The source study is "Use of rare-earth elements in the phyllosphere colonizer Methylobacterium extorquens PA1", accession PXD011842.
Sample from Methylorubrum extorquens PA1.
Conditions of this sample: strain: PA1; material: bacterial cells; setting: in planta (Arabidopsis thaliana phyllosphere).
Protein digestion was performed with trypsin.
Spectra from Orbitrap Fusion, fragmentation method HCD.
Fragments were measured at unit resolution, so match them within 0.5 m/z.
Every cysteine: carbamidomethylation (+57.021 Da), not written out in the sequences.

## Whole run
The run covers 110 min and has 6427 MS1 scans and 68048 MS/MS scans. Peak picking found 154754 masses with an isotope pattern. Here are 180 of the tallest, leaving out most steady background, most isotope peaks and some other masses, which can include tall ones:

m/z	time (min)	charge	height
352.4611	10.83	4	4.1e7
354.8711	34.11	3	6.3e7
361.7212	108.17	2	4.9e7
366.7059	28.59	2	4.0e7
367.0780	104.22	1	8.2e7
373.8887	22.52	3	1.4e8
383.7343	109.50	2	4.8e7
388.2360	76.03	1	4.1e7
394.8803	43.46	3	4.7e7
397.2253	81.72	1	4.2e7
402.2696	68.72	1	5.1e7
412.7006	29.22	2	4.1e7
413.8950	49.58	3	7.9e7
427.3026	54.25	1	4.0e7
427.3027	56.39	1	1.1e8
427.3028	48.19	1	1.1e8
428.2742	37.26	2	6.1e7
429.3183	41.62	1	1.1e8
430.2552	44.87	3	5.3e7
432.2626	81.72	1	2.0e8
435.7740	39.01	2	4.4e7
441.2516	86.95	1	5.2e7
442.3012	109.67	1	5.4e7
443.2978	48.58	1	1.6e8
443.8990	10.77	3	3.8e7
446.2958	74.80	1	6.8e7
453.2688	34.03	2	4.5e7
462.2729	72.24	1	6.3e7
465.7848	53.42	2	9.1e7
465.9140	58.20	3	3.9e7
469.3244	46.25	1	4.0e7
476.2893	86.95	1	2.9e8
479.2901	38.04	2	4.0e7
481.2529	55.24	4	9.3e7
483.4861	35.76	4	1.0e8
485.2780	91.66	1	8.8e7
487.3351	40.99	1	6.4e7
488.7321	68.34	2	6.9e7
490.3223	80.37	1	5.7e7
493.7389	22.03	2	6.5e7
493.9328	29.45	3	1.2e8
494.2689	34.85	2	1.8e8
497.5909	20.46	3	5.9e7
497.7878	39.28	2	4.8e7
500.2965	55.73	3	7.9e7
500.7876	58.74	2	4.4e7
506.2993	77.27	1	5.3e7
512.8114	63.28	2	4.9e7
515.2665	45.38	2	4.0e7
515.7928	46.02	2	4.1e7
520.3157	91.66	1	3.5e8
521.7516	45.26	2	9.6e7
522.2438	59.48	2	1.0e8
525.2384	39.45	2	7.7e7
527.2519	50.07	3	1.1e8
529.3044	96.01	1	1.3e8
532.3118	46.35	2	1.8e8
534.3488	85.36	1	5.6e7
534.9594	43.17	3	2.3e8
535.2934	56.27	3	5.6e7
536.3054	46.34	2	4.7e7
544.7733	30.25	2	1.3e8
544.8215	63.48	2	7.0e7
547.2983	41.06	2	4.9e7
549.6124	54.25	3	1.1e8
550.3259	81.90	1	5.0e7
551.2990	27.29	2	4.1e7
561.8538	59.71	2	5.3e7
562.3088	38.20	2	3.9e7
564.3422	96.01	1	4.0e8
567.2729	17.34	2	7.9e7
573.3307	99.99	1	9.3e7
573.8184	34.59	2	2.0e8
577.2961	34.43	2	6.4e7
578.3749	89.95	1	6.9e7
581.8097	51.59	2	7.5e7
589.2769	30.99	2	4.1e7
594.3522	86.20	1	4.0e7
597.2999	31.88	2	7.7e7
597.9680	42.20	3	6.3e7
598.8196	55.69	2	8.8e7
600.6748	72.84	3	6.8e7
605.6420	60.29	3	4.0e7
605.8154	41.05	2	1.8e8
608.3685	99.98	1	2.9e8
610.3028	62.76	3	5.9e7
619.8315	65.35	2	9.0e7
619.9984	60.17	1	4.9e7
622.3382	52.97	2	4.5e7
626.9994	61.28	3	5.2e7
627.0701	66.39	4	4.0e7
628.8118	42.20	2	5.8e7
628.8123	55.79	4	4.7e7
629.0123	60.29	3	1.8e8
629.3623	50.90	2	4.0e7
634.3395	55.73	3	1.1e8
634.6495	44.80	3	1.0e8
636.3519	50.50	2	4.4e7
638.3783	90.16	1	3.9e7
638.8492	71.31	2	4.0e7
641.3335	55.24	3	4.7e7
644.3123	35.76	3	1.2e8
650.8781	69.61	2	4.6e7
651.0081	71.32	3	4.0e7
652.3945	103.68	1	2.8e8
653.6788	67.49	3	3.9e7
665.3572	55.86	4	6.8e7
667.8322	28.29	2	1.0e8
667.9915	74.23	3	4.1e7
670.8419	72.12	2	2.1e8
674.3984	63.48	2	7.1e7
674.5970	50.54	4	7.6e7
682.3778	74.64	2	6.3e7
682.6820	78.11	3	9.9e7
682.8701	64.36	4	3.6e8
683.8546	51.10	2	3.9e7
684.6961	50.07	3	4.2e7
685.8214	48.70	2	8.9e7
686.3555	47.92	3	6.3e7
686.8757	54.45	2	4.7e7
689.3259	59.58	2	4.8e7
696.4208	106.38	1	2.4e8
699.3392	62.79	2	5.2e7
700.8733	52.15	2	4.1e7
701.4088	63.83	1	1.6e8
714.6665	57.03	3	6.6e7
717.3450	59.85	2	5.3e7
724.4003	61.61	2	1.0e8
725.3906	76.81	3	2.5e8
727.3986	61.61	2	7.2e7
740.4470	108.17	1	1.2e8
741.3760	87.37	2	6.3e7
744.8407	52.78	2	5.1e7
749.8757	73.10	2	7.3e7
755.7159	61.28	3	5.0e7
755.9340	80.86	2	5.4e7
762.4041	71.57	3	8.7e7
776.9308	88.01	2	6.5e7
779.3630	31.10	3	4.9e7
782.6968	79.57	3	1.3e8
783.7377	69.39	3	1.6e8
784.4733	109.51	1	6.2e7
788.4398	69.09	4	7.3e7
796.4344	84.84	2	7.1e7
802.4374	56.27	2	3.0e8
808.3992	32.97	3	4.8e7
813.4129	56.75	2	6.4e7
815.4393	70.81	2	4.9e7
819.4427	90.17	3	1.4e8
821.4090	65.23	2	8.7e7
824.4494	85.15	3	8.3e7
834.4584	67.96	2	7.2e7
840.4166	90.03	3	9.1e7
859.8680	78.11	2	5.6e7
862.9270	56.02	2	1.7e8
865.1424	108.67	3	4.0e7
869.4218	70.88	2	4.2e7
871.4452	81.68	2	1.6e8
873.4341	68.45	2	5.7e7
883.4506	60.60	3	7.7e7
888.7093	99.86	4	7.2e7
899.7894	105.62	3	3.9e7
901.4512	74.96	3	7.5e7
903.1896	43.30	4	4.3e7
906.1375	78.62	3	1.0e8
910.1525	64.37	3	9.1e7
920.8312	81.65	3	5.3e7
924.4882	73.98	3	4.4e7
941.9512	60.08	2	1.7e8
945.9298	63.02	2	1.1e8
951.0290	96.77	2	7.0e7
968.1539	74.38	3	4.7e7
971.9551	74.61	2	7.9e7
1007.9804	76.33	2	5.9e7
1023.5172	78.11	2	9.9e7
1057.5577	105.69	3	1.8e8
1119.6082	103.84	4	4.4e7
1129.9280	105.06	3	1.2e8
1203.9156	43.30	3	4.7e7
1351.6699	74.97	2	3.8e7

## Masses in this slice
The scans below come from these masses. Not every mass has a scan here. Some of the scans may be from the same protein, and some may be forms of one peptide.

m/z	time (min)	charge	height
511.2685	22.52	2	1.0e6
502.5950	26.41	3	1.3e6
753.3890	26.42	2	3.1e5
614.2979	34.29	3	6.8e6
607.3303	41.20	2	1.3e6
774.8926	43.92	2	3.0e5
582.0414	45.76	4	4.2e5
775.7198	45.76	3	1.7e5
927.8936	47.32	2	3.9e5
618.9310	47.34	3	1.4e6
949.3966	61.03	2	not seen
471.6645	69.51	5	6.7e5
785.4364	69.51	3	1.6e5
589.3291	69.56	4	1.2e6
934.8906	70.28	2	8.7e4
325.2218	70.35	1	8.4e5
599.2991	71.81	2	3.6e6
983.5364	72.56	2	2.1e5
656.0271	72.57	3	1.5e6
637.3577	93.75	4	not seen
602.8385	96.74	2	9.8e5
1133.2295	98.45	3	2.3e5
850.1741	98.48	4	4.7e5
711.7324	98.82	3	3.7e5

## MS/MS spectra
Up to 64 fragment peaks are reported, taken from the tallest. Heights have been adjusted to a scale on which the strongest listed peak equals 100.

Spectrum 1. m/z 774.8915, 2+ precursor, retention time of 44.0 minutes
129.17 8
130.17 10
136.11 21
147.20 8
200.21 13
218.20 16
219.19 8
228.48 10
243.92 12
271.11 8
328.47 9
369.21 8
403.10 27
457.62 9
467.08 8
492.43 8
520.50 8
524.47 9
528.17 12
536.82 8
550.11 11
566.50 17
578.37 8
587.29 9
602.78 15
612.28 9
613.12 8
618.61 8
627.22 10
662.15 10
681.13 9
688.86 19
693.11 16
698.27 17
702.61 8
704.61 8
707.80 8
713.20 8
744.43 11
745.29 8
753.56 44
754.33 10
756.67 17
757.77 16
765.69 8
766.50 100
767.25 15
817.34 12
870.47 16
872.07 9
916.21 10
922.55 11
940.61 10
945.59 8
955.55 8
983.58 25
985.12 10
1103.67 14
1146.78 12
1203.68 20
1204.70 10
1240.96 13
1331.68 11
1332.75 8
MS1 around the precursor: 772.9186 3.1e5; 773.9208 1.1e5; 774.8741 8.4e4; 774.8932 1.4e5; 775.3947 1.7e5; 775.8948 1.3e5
Rank 1: (carb)-EAAGRVENIYGQAK (high, 85%); anything else (very low, 15%)
From: CsbD family protein (KEC54_14145, A0A1P8QU50, Methylorubrum extorquens)
Fragment annotation:
y1: 147.20
y2: 218.20
y4: 403.10
y5: 566.50
y8: 922.55
y13++: 688.86
b2: 243.92
b5: 528.17
b6: 627.22
b8: 870.47
b9: 983.58
b9++: 492.43
b10: 1146.78
b11: 1203.68
b12: 1331.68
y1-H2O: 129.17
y1-NH3: 130.17
y2-H2O: 200.21
imm Y: 136.11
b11 iso1: 1204.70
b12 iso1: 1332.75

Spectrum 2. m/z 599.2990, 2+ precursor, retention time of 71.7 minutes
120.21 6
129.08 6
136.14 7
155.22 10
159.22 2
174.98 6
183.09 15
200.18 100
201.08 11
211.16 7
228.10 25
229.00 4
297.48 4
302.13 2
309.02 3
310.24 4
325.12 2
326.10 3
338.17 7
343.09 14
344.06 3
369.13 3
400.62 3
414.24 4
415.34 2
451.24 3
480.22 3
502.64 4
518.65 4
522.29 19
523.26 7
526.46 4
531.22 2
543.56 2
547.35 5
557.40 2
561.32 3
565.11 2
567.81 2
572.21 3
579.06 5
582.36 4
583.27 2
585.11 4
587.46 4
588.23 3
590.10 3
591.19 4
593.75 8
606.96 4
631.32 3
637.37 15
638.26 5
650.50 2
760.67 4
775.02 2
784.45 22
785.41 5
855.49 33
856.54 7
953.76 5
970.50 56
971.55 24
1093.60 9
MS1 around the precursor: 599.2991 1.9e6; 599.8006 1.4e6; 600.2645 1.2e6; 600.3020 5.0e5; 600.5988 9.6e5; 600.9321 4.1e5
Rank 1: NLDAFDALYR (very high, 99%)
From: ATP synthase subunit delta (atpH, A9W2R4, Methylorubrum extorquens)
Fragment annotation:
y1: 174.98
y2: 338.17
y3: 451.24
y4: 522.29
y5: 637.37
y6: 784.45
y7: 855.49
y8: 970.50
b2: 228.10
b3: 343.09
b4: 414.24
b5: 561.32
b2-NH3: 211.16
b3-H2O: 325.12
b3-NH3: 326.10
a2: 200.18
imm F: 120.21
imm Y: 136.14
y4 iso1: 523.26
y5 iso1: 638.26
y6 iso1: 785.41
y7 iso1: 856.54
y8 iso1: 971.55

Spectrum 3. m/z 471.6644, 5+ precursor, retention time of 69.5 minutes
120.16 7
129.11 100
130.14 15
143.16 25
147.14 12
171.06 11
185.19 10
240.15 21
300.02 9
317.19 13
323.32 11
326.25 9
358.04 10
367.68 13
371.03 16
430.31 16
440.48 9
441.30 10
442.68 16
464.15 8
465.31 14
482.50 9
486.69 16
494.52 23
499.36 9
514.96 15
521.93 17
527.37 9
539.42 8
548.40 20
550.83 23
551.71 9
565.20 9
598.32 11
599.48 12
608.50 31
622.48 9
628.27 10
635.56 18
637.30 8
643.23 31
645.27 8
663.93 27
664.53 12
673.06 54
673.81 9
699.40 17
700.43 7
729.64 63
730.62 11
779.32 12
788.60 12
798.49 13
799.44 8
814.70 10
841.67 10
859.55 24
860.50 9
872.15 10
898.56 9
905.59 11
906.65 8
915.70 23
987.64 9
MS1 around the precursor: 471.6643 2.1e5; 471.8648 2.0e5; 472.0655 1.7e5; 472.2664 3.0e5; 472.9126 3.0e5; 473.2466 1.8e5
Rank 1: VAEKPSDAVIEDIKASLRDVAK (very high, 99%)
From: ATP synthase subunit delta (atpH, A9W2R4, Methylorubrum extorquens)
Fragment annotation:
y1: 147.14
y3: 317.19
y7: 788.60
y8: 859.55
y9: 987.64
y9++: 494.52
y11++: 608.50
y12++: 673.06
y13++: 729.64
y14++: 779.32
y15++: 814.70
y16++: 872.15
y17++: 915.70
y18+++: 643.23
b2: 171.06
b3: 300.02
b8: 798.49
y1-H2O: 129.11
a2: 143.16
b8 iso1: 799.44
y8 iso1: 860.50

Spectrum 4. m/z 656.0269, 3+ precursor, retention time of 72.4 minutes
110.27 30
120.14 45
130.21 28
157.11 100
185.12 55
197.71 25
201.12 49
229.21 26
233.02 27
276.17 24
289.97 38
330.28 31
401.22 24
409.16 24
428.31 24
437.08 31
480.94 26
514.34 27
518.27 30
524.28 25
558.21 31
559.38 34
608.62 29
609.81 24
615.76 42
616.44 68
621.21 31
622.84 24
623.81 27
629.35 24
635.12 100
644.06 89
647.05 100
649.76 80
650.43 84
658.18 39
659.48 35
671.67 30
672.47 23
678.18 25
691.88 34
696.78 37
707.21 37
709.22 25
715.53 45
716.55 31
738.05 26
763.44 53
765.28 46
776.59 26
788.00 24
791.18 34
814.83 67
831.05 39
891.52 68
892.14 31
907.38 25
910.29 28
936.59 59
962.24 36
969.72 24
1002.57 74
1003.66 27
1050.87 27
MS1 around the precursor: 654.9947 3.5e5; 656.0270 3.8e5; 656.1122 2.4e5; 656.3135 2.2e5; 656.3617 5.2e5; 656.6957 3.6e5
Rank 1: ALSELAIHEPAAFAAVVEK (very high, 99%)
From: Large ribosomal subunit protein bL20 (rplT, A9W371, Methylorubrum extorquens)
Fragment annotation:
y2: 276.17
y6: 616.44
y7: 763.44
y10: 1002.57
y12++: 635.12
y17++: 891.52
b2: 185.12
b4: 401.22
b5: 514.34
b15-H2O++: 738.05
a2: 157.11
prec-H2O+++: 650.43
imm H: 110.27
imm F: 120.14
y10 iso1: 1003.66

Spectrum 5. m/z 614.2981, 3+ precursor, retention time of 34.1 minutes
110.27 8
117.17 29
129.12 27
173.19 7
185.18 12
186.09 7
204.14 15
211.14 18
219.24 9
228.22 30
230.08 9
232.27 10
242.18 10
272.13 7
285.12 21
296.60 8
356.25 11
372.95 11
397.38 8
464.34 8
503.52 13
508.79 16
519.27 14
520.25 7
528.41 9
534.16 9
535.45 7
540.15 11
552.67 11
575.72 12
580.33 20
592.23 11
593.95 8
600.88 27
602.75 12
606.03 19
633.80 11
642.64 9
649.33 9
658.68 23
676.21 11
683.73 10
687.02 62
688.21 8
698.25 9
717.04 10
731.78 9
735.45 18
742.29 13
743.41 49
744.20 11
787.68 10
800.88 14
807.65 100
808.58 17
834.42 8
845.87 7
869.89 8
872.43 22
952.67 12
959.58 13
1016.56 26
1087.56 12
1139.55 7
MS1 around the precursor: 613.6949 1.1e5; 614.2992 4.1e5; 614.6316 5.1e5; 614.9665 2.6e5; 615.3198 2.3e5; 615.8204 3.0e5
Rank 1: VQGAIGDLAGSHTDSAEGR (very high, 99%)
From: CsbD family protein (KEC54_14145, A0A1P8QU50, Methylorubrum extorquens)
Fragment annotation:
y2: 232.27
y5: 519.27
y7: 735.45
y8: 872.43
y9: 959.58
y10: 1016.56
y10++: 508.79
y11: 1087.56
y12++: 600.88
y13++: 658.68
y14++: 687.02
y15++: 743.41
y17++: 807.65
b2: 228.22
b3: 285.12
b4: 356.25
y11-H2O++: 535.45
b2-NH3: 211.14
imm H: 110.27

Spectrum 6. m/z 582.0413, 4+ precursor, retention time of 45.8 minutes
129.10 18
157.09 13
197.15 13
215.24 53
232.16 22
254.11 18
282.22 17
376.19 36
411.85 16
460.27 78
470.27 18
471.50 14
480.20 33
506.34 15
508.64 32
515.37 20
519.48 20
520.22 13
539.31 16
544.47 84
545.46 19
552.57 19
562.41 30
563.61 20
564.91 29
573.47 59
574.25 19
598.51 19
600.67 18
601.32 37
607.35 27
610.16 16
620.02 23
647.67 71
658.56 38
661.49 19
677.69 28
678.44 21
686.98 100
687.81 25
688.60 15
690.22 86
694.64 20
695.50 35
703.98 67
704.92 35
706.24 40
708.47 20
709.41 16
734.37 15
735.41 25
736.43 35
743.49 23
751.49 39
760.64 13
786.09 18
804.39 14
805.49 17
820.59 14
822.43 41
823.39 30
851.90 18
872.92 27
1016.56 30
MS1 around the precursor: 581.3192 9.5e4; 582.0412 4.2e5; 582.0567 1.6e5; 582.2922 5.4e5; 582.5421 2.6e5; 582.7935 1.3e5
Compared with scan 5, this peptide measures about 484.26 Da heavier. The peaks in common include scan 5's y2, y7, y10, y12++, y13++, y14++ and y15++.
Rank 1: ELGGKVQGAIGDLAGSHTDSAEGR (very high, 99%)
From: CsbD family protein (KEC54_14145, A0A1P8QU50, Methylorubrum extorquens)
Fragment annotation:
y2: 232.16
y7: 735.41
y9++: 480.20
y10: 1016.56
y11++: 544.47
y12++: 600.67
y13++: 658.56
y14++: 686.98
y15++: 743.49
b13++: 620.02
b18+++: 564.91
y1-H2O: 157.09
b3-H2O: 282.22
b8-H2O: 751.49
b9-H2O: 822.43
a2: 215.24

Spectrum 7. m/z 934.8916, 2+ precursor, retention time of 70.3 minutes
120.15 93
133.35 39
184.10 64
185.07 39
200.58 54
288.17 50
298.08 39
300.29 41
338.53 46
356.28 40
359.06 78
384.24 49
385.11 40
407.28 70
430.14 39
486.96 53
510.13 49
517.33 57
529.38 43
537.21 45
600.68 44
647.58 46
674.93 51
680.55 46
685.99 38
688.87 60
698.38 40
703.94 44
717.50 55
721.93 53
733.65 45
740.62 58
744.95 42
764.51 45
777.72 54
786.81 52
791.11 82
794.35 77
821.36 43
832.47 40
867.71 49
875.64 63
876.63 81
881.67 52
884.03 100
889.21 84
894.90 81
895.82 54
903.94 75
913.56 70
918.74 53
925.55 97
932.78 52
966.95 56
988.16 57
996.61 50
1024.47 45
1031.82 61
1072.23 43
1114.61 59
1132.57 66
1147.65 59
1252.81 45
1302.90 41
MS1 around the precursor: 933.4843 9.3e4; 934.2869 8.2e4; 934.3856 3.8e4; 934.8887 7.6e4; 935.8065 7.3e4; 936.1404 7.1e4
Rank 1: unknown

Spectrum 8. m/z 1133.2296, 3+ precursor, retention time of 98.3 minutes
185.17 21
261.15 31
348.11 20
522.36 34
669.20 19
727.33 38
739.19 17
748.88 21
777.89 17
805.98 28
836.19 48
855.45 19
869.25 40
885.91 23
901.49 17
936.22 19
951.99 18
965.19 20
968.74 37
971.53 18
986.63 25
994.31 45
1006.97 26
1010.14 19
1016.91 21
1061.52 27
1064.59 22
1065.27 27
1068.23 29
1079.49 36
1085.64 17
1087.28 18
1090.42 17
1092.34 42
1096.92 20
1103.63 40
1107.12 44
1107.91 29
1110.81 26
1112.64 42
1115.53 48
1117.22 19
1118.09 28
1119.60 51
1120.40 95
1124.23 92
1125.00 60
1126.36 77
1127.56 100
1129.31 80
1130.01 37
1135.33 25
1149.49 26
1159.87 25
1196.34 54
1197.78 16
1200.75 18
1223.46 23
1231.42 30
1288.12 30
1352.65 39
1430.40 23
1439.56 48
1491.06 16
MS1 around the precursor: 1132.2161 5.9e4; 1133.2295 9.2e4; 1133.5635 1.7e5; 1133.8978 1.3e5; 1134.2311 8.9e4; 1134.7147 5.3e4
Rank 1: YALALYELAHDQGQVDDVAKNLDAFDALYR (high, 90%)
From: ATP synthase subunit delta (atpH, A9W2R4, Methylorubrum extorquens)
Fragment annotation:
y4: 522.36
y7: 855.45
y10: 1197.78
y14++: 805.98
y22++: 1231.42
y23++: 1288.12
b3: 348.11
b17++: 951.99
y20-H2O++: 1118.09
b16-NH3++ or b16-H2O++: 885.91

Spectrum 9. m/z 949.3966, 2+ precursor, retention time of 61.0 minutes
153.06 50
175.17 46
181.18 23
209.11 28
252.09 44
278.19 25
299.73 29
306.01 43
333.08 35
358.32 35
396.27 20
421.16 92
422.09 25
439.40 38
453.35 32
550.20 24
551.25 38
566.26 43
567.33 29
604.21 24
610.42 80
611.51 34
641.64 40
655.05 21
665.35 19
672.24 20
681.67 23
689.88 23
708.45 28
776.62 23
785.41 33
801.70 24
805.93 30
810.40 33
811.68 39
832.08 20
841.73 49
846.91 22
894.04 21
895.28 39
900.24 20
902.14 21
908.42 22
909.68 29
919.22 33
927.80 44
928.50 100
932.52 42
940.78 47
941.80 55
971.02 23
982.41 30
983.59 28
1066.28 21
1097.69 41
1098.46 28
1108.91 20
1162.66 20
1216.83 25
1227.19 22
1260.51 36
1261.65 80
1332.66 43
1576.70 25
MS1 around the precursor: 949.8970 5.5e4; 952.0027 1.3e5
Rank 1: (carb)-HAADEAYDTAEDIYDR (moderate, 80%); anything else (very low, 20%)
From: CsbD family protein (KEC54_14145, A0A1P8QU50, Methylorubrum extorquens), if the peptide is right
Fragment annotation:
y1: 175.17
y3: 453.35
y4: 566.26
y6: 810.40
y8: 982.41
y10: 1260.51
b1: 181.18
b2: 252.09
b12: 1332.66
b5-NH3: 550.20
a1: 153.06
prec-H2O++: 940.78

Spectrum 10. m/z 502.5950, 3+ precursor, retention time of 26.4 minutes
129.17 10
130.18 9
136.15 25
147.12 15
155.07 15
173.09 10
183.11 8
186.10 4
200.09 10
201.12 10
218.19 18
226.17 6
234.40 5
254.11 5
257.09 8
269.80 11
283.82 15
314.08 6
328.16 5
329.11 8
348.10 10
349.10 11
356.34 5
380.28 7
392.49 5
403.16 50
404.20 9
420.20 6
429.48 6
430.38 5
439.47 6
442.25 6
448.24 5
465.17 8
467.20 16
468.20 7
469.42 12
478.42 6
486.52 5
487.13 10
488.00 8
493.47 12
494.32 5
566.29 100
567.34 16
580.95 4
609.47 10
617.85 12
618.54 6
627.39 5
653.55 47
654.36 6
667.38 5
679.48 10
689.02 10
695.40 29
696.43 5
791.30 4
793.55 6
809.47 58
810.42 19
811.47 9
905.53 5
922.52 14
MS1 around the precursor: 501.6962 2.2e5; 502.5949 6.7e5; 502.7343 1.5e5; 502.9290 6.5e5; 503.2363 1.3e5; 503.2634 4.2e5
Relative to scan 1, this peptide measures about 43.01 Da lighter. Shared peaks include scan 1's y1, y2, y4, y5, y8 and y13++. Shifted by that mass: scan 1's b2 to 201.12.
Rank 1: EAAGRVENIYGQAK (very high, 99%)
From: CsbD family protein (KEC54_14145, A0A1P8QU50, Methylorubrum extorquens)
Fragment annotation:
y1: 147.12
y2: 218.19
y4: 403.16
y5: 566.29
y6: 679.48
y7: 793.55
y8: 922.52
y11++: 617.85
y12++: 653.55
y13++: 689.02
b2: 201.12
b4: 329.11
y1-H2O: 129.17
y2-H2O: 200.09
b2-H2O: 183.11
b3-H2O: 254.11
b5-H2O: 467.20
b7-H2O: 695.40
b8-H2O: 809.47
a2: 173.09
y5++ or b6-H2O++: 283.82
imm Y: 136.15
y4 iso1: 404.20
b7-H2O iso1: 696.43
b8-H2O iso1: 810.42

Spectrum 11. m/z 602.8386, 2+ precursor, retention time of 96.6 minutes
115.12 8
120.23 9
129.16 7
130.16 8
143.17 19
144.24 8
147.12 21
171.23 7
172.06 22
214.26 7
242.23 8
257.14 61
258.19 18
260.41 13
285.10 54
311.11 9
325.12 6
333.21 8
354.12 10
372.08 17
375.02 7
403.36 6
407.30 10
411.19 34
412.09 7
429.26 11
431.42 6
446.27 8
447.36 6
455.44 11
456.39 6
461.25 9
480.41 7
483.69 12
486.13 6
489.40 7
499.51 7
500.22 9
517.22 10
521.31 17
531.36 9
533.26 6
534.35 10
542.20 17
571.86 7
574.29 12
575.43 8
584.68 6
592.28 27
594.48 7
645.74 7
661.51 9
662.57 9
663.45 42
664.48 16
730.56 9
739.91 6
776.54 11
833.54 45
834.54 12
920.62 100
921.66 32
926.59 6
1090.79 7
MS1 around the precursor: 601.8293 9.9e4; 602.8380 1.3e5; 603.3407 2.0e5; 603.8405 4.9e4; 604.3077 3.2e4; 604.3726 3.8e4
Rank 1: (carb)-AGISGLAANFIK (high, 90%)
From: ATP synthase subunit delta (atpH, A9W2R4, Methylorubrum extorquens)
Fragment annotation:
y1: 147.12
y2: 260.41
y3: 407.30
y4: 521.31
y5: 592.28
y6: 663.45
y7: 776.54
y8: 833.54
y9: 920.62
y11: 1090.79
b1: 115.12
b2: 172.06
b3: 285.10
b4: 372.08
b5: 429.26
b6: 542.20
y1-H2O: 129.16
y1-NH3: 130.16
y2-H2O: 242.23
y5-H2O: 574.29
b4-H2O: 354.12
b5-H2O: 411.19
a3: 257.14
imm F: 120.23
b5-H2O iso1: 412.09
y6 iso1: 664.48
y8 iso1: 834.54
y9 iso1: 921.66

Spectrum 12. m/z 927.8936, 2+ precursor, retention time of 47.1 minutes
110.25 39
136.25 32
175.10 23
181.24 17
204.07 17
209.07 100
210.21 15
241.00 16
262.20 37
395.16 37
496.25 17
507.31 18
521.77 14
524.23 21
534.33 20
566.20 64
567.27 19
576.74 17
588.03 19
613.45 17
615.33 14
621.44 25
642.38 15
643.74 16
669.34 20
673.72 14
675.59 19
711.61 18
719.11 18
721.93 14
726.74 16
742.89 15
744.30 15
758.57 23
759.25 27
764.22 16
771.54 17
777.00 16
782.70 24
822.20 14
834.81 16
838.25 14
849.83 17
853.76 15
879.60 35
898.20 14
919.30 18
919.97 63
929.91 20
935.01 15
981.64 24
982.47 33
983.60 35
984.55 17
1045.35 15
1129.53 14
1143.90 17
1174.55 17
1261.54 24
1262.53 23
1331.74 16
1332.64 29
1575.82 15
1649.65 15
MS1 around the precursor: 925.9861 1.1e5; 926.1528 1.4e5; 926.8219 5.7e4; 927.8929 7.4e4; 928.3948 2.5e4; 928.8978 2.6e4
Rank 1: HAADEAYDTAEDIYDR (very high, 99%)
From: CsbD family protein (KEC54_14145, A0A1P8QU50, Methylorubrum extorquens)
Fragment annotation:
y1: 175.10
y4: 566.20
y8: 982.47
b2: 209.07
b4: 395.16
b5: 524.23
b10: 1045.35
b11: 1174.55
y12-H2O++: 721.93
b3-H2O: 262.20
a2: 181.24
a5: 496.25
a12: 1261.54
imm Y: 136.25

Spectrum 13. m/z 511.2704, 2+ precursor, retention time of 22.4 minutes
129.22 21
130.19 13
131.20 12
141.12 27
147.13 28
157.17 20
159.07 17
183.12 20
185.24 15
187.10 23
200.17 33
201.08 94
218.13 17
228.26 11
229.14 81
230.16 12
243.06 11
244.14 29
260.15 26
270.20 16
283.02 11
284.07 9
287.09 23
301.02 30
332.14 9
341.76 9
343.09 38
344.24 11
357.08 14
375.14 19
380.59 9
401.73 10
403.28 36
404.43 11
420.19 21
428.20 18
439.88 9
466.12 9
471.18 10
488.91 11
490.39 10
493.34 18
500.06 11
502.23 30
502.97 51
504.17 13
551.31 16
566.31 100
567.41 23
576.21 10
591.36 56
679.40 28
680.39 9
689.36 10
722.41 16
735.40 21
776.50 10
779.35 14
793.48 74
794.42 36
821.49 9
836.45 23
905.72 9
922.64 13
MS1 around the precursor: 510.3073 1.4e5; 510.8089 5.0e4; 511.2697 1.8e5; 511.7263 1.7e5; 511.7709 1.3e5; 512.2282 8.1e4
Against scan 10, this peptide measures about 484.24 Da lighter. The peaks in common include that scan's y1, y2, y4, y5, y6 and y7.
Rank 1: VENIYGQAK (very high, 99%)
From: CsbD family protein (KEC54_14145, A0A1P8QU50, Methylorubrum extorquens)
Fragment annotation:
y1: 147.13
y2: 218.13
y4: 403.28
y5: 566.31
y6: 679.40
y7: 793.48
b2: 229.14
b3: 343.09
y2-H2O: 200.17
a2: 201.08
prec-H2O++: 502.23
y4 iso1: 404.43
y5 iso1: 567.41
y6 iso1: 680.39
y7 iso1: 794.42

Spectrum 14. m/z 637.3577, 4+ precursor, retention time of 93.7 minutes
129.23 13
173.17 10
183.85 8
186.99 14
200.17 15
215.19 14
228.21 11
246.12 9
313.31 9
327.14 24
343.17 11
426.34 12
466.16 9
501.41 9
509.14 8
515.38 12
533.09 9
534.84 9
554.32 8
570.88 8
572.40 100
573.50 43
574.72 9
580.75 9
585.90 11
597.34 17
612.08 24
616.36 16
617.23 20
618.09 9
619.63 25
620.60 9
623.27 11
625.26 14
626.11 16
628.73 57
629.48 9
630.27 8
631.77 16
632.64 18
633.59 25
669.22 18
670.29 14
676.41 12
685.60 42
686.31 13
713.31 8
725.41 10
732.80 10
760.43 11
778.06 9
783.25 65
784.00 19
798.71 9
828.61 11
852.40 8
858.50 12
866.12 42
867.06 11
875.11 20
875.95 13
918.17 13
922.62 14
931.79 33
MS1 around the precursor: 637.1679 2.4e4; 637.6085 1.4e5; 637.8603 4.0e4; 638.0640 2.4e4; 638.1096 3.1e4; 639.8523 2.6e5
Rank 1: DVAKSEIDLDLHIDPSLIGGIVVK (very high, 99%)
From: ATP synthase subunit delta (atpH, A9W2R4, Methylorubrum extorquens)
Fragment annotation:
y2: 246.12
y5: 515.38
y6: 572.40
y7: 685.60
y8: 798.71
b2: 215.19
b5: 501.41
b8: 858.50
b12++: 669.22
b14++: 783.25
b16++: 875.11
b17++: 931.79
y2-H2O: 228.21
b16-H2O++: 866.12
b13++ or b7-H2O: 725.41
y6 iso1: 573.50

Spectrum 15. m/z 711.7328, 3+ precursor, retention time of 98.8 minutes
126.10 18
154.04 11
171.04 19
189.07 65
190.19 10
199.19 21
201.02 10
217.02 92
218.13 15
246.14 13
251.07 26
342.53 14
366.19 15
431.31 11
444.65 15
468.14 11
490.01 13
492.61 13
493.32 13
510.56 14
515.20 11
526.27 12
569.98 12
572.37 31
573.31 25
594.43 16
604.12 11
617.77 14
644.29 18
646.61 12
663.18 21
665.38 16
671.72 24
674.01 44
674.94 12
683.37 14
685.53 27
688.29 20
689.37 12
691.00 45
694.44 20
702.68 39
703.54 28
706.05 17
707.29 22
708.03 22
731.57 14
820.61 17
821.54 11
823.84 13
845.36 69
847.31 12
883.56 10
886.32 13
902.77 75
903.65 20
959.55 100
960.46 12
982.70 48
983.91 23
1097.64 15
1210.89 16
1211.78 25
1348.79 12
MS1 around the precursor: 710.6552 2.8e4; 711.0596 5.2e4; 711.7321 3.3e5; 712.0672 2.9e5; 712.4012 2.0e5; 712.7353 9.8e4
Relative to scan 14, this peptide measures about 413.23 Da lighter. Recurring here: scan 14's y2, y5, y6 and y7.
Rank 1: SEIDLDLHIDPSLIGGIVVK (very high, 99%)
From: ATP synthase subunit delta (atpH, A9W2R4, Methylorubrum extorquens)
Fragment annotation:
y2: 246.14
y5: 515.20
y6: 572.37
y7: 685.53
y10: 982.70
y11: 1097.64
y12: 1210.89
y15+++: 526.27
y16++: 845.36
y17++: 902.77
y18++: 959.55
b2: 217.02
b2-H2O: 199.19
a2: 189.07
prec-H2O+++: 706.05

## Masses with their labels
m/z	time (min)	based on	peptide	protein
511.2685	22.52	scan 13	VENIYGQAK	CsbD family protein (A0A1P8QU50)
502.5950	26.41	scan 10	EAAGRVENIYGQAK	CsbD family protein (A0A1P8QU50)
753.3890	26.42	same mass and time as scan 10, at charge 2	EAAGRVENIYGQAK	CsbD family protein (A0A1P8QU50)
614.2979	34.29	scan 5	VQGAIGDLAGSHTDSAEGR	CsbD family protein (A0A1P8QU50)
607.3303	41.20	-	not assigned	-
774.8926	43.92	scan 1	(carb)-EAAGRVENIYGQAK	CsbD family protein (A0A1P8QU50)
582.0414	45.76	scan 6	ELGGKVQGAIGDLAGSHTDSAEGR	CsbD family protein (A0A1P8QU50)
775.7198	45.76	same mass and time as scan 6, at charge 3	ELGGKVQGAIGDLAGSHTDSAEGR	CsbD family protein (A0A1P8QU50)
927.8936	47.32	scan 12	HAADEAYDTAEDIYDR	CsbD family protein (A0A1P8QU50)
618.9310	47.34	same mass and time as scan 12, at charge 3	HAADEAYDTAEDIYDR	CsbD family protein (A0A1P8QU50)
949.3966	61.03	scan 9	(carb)-HAADEAYDTAEDIYDR (uncertain)	CsbD family protein (A0A1P8QU50), if the peptide is right
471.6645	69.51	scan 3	VAEKPSDAVIEDIKASLRDVAK	atpH
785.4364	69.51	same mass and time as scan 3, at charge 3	VAEKPSDAVIEDIKASLRDVAK	atpH
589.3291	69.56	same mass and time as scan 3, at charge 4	VAEKPSDAVIEDIKASLRDVAK	atpH
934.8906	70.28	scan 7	not assigned	-
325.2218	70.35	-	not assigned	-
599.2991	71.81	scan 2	NLDAFDALYR	atpH
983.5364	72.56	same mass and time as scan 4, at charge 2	ALSELAIHEPAAFAAVVEK	rplT
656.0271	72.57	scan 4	ALSELAIHEPAAFAAVVEK	rplT
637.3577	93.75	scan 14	DVAKSEIDLDLHIDPSLIGGIVVK	atpH
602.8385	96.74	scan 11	(carb)-AGISGLAANFIK	atpH
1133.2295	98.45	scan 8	YALALYELAHDQGQVDDVAKNLDAFDALYR	atpH
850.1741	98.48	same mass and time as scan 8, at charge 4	YALALYELAHDQGQVDDVAKNLDAFDALYR	atpH
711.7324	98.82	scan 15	SEIDLDLHIDPSLIGGIVVK	atpH

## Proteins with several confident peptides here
- Scans 1, 5, 6, 10, 12 and 13: 5 peptides of CsbD family protein (KEC54_14145, A0A1P8QU50, Methylorubrum extorquens). These scans cover residues 13-36, 39-52 and 57-72 of its 110 residues. Scan 9 may belong here too.
- Scans 2, 3, 8, 11, 14 and 15: 6 peptides of ATP synthase subunit delta (atpH, A9W2R4, Methylorubrum extorquens). These scans cover residues 18-47, 77-88 and 123-164 of its 189 residues.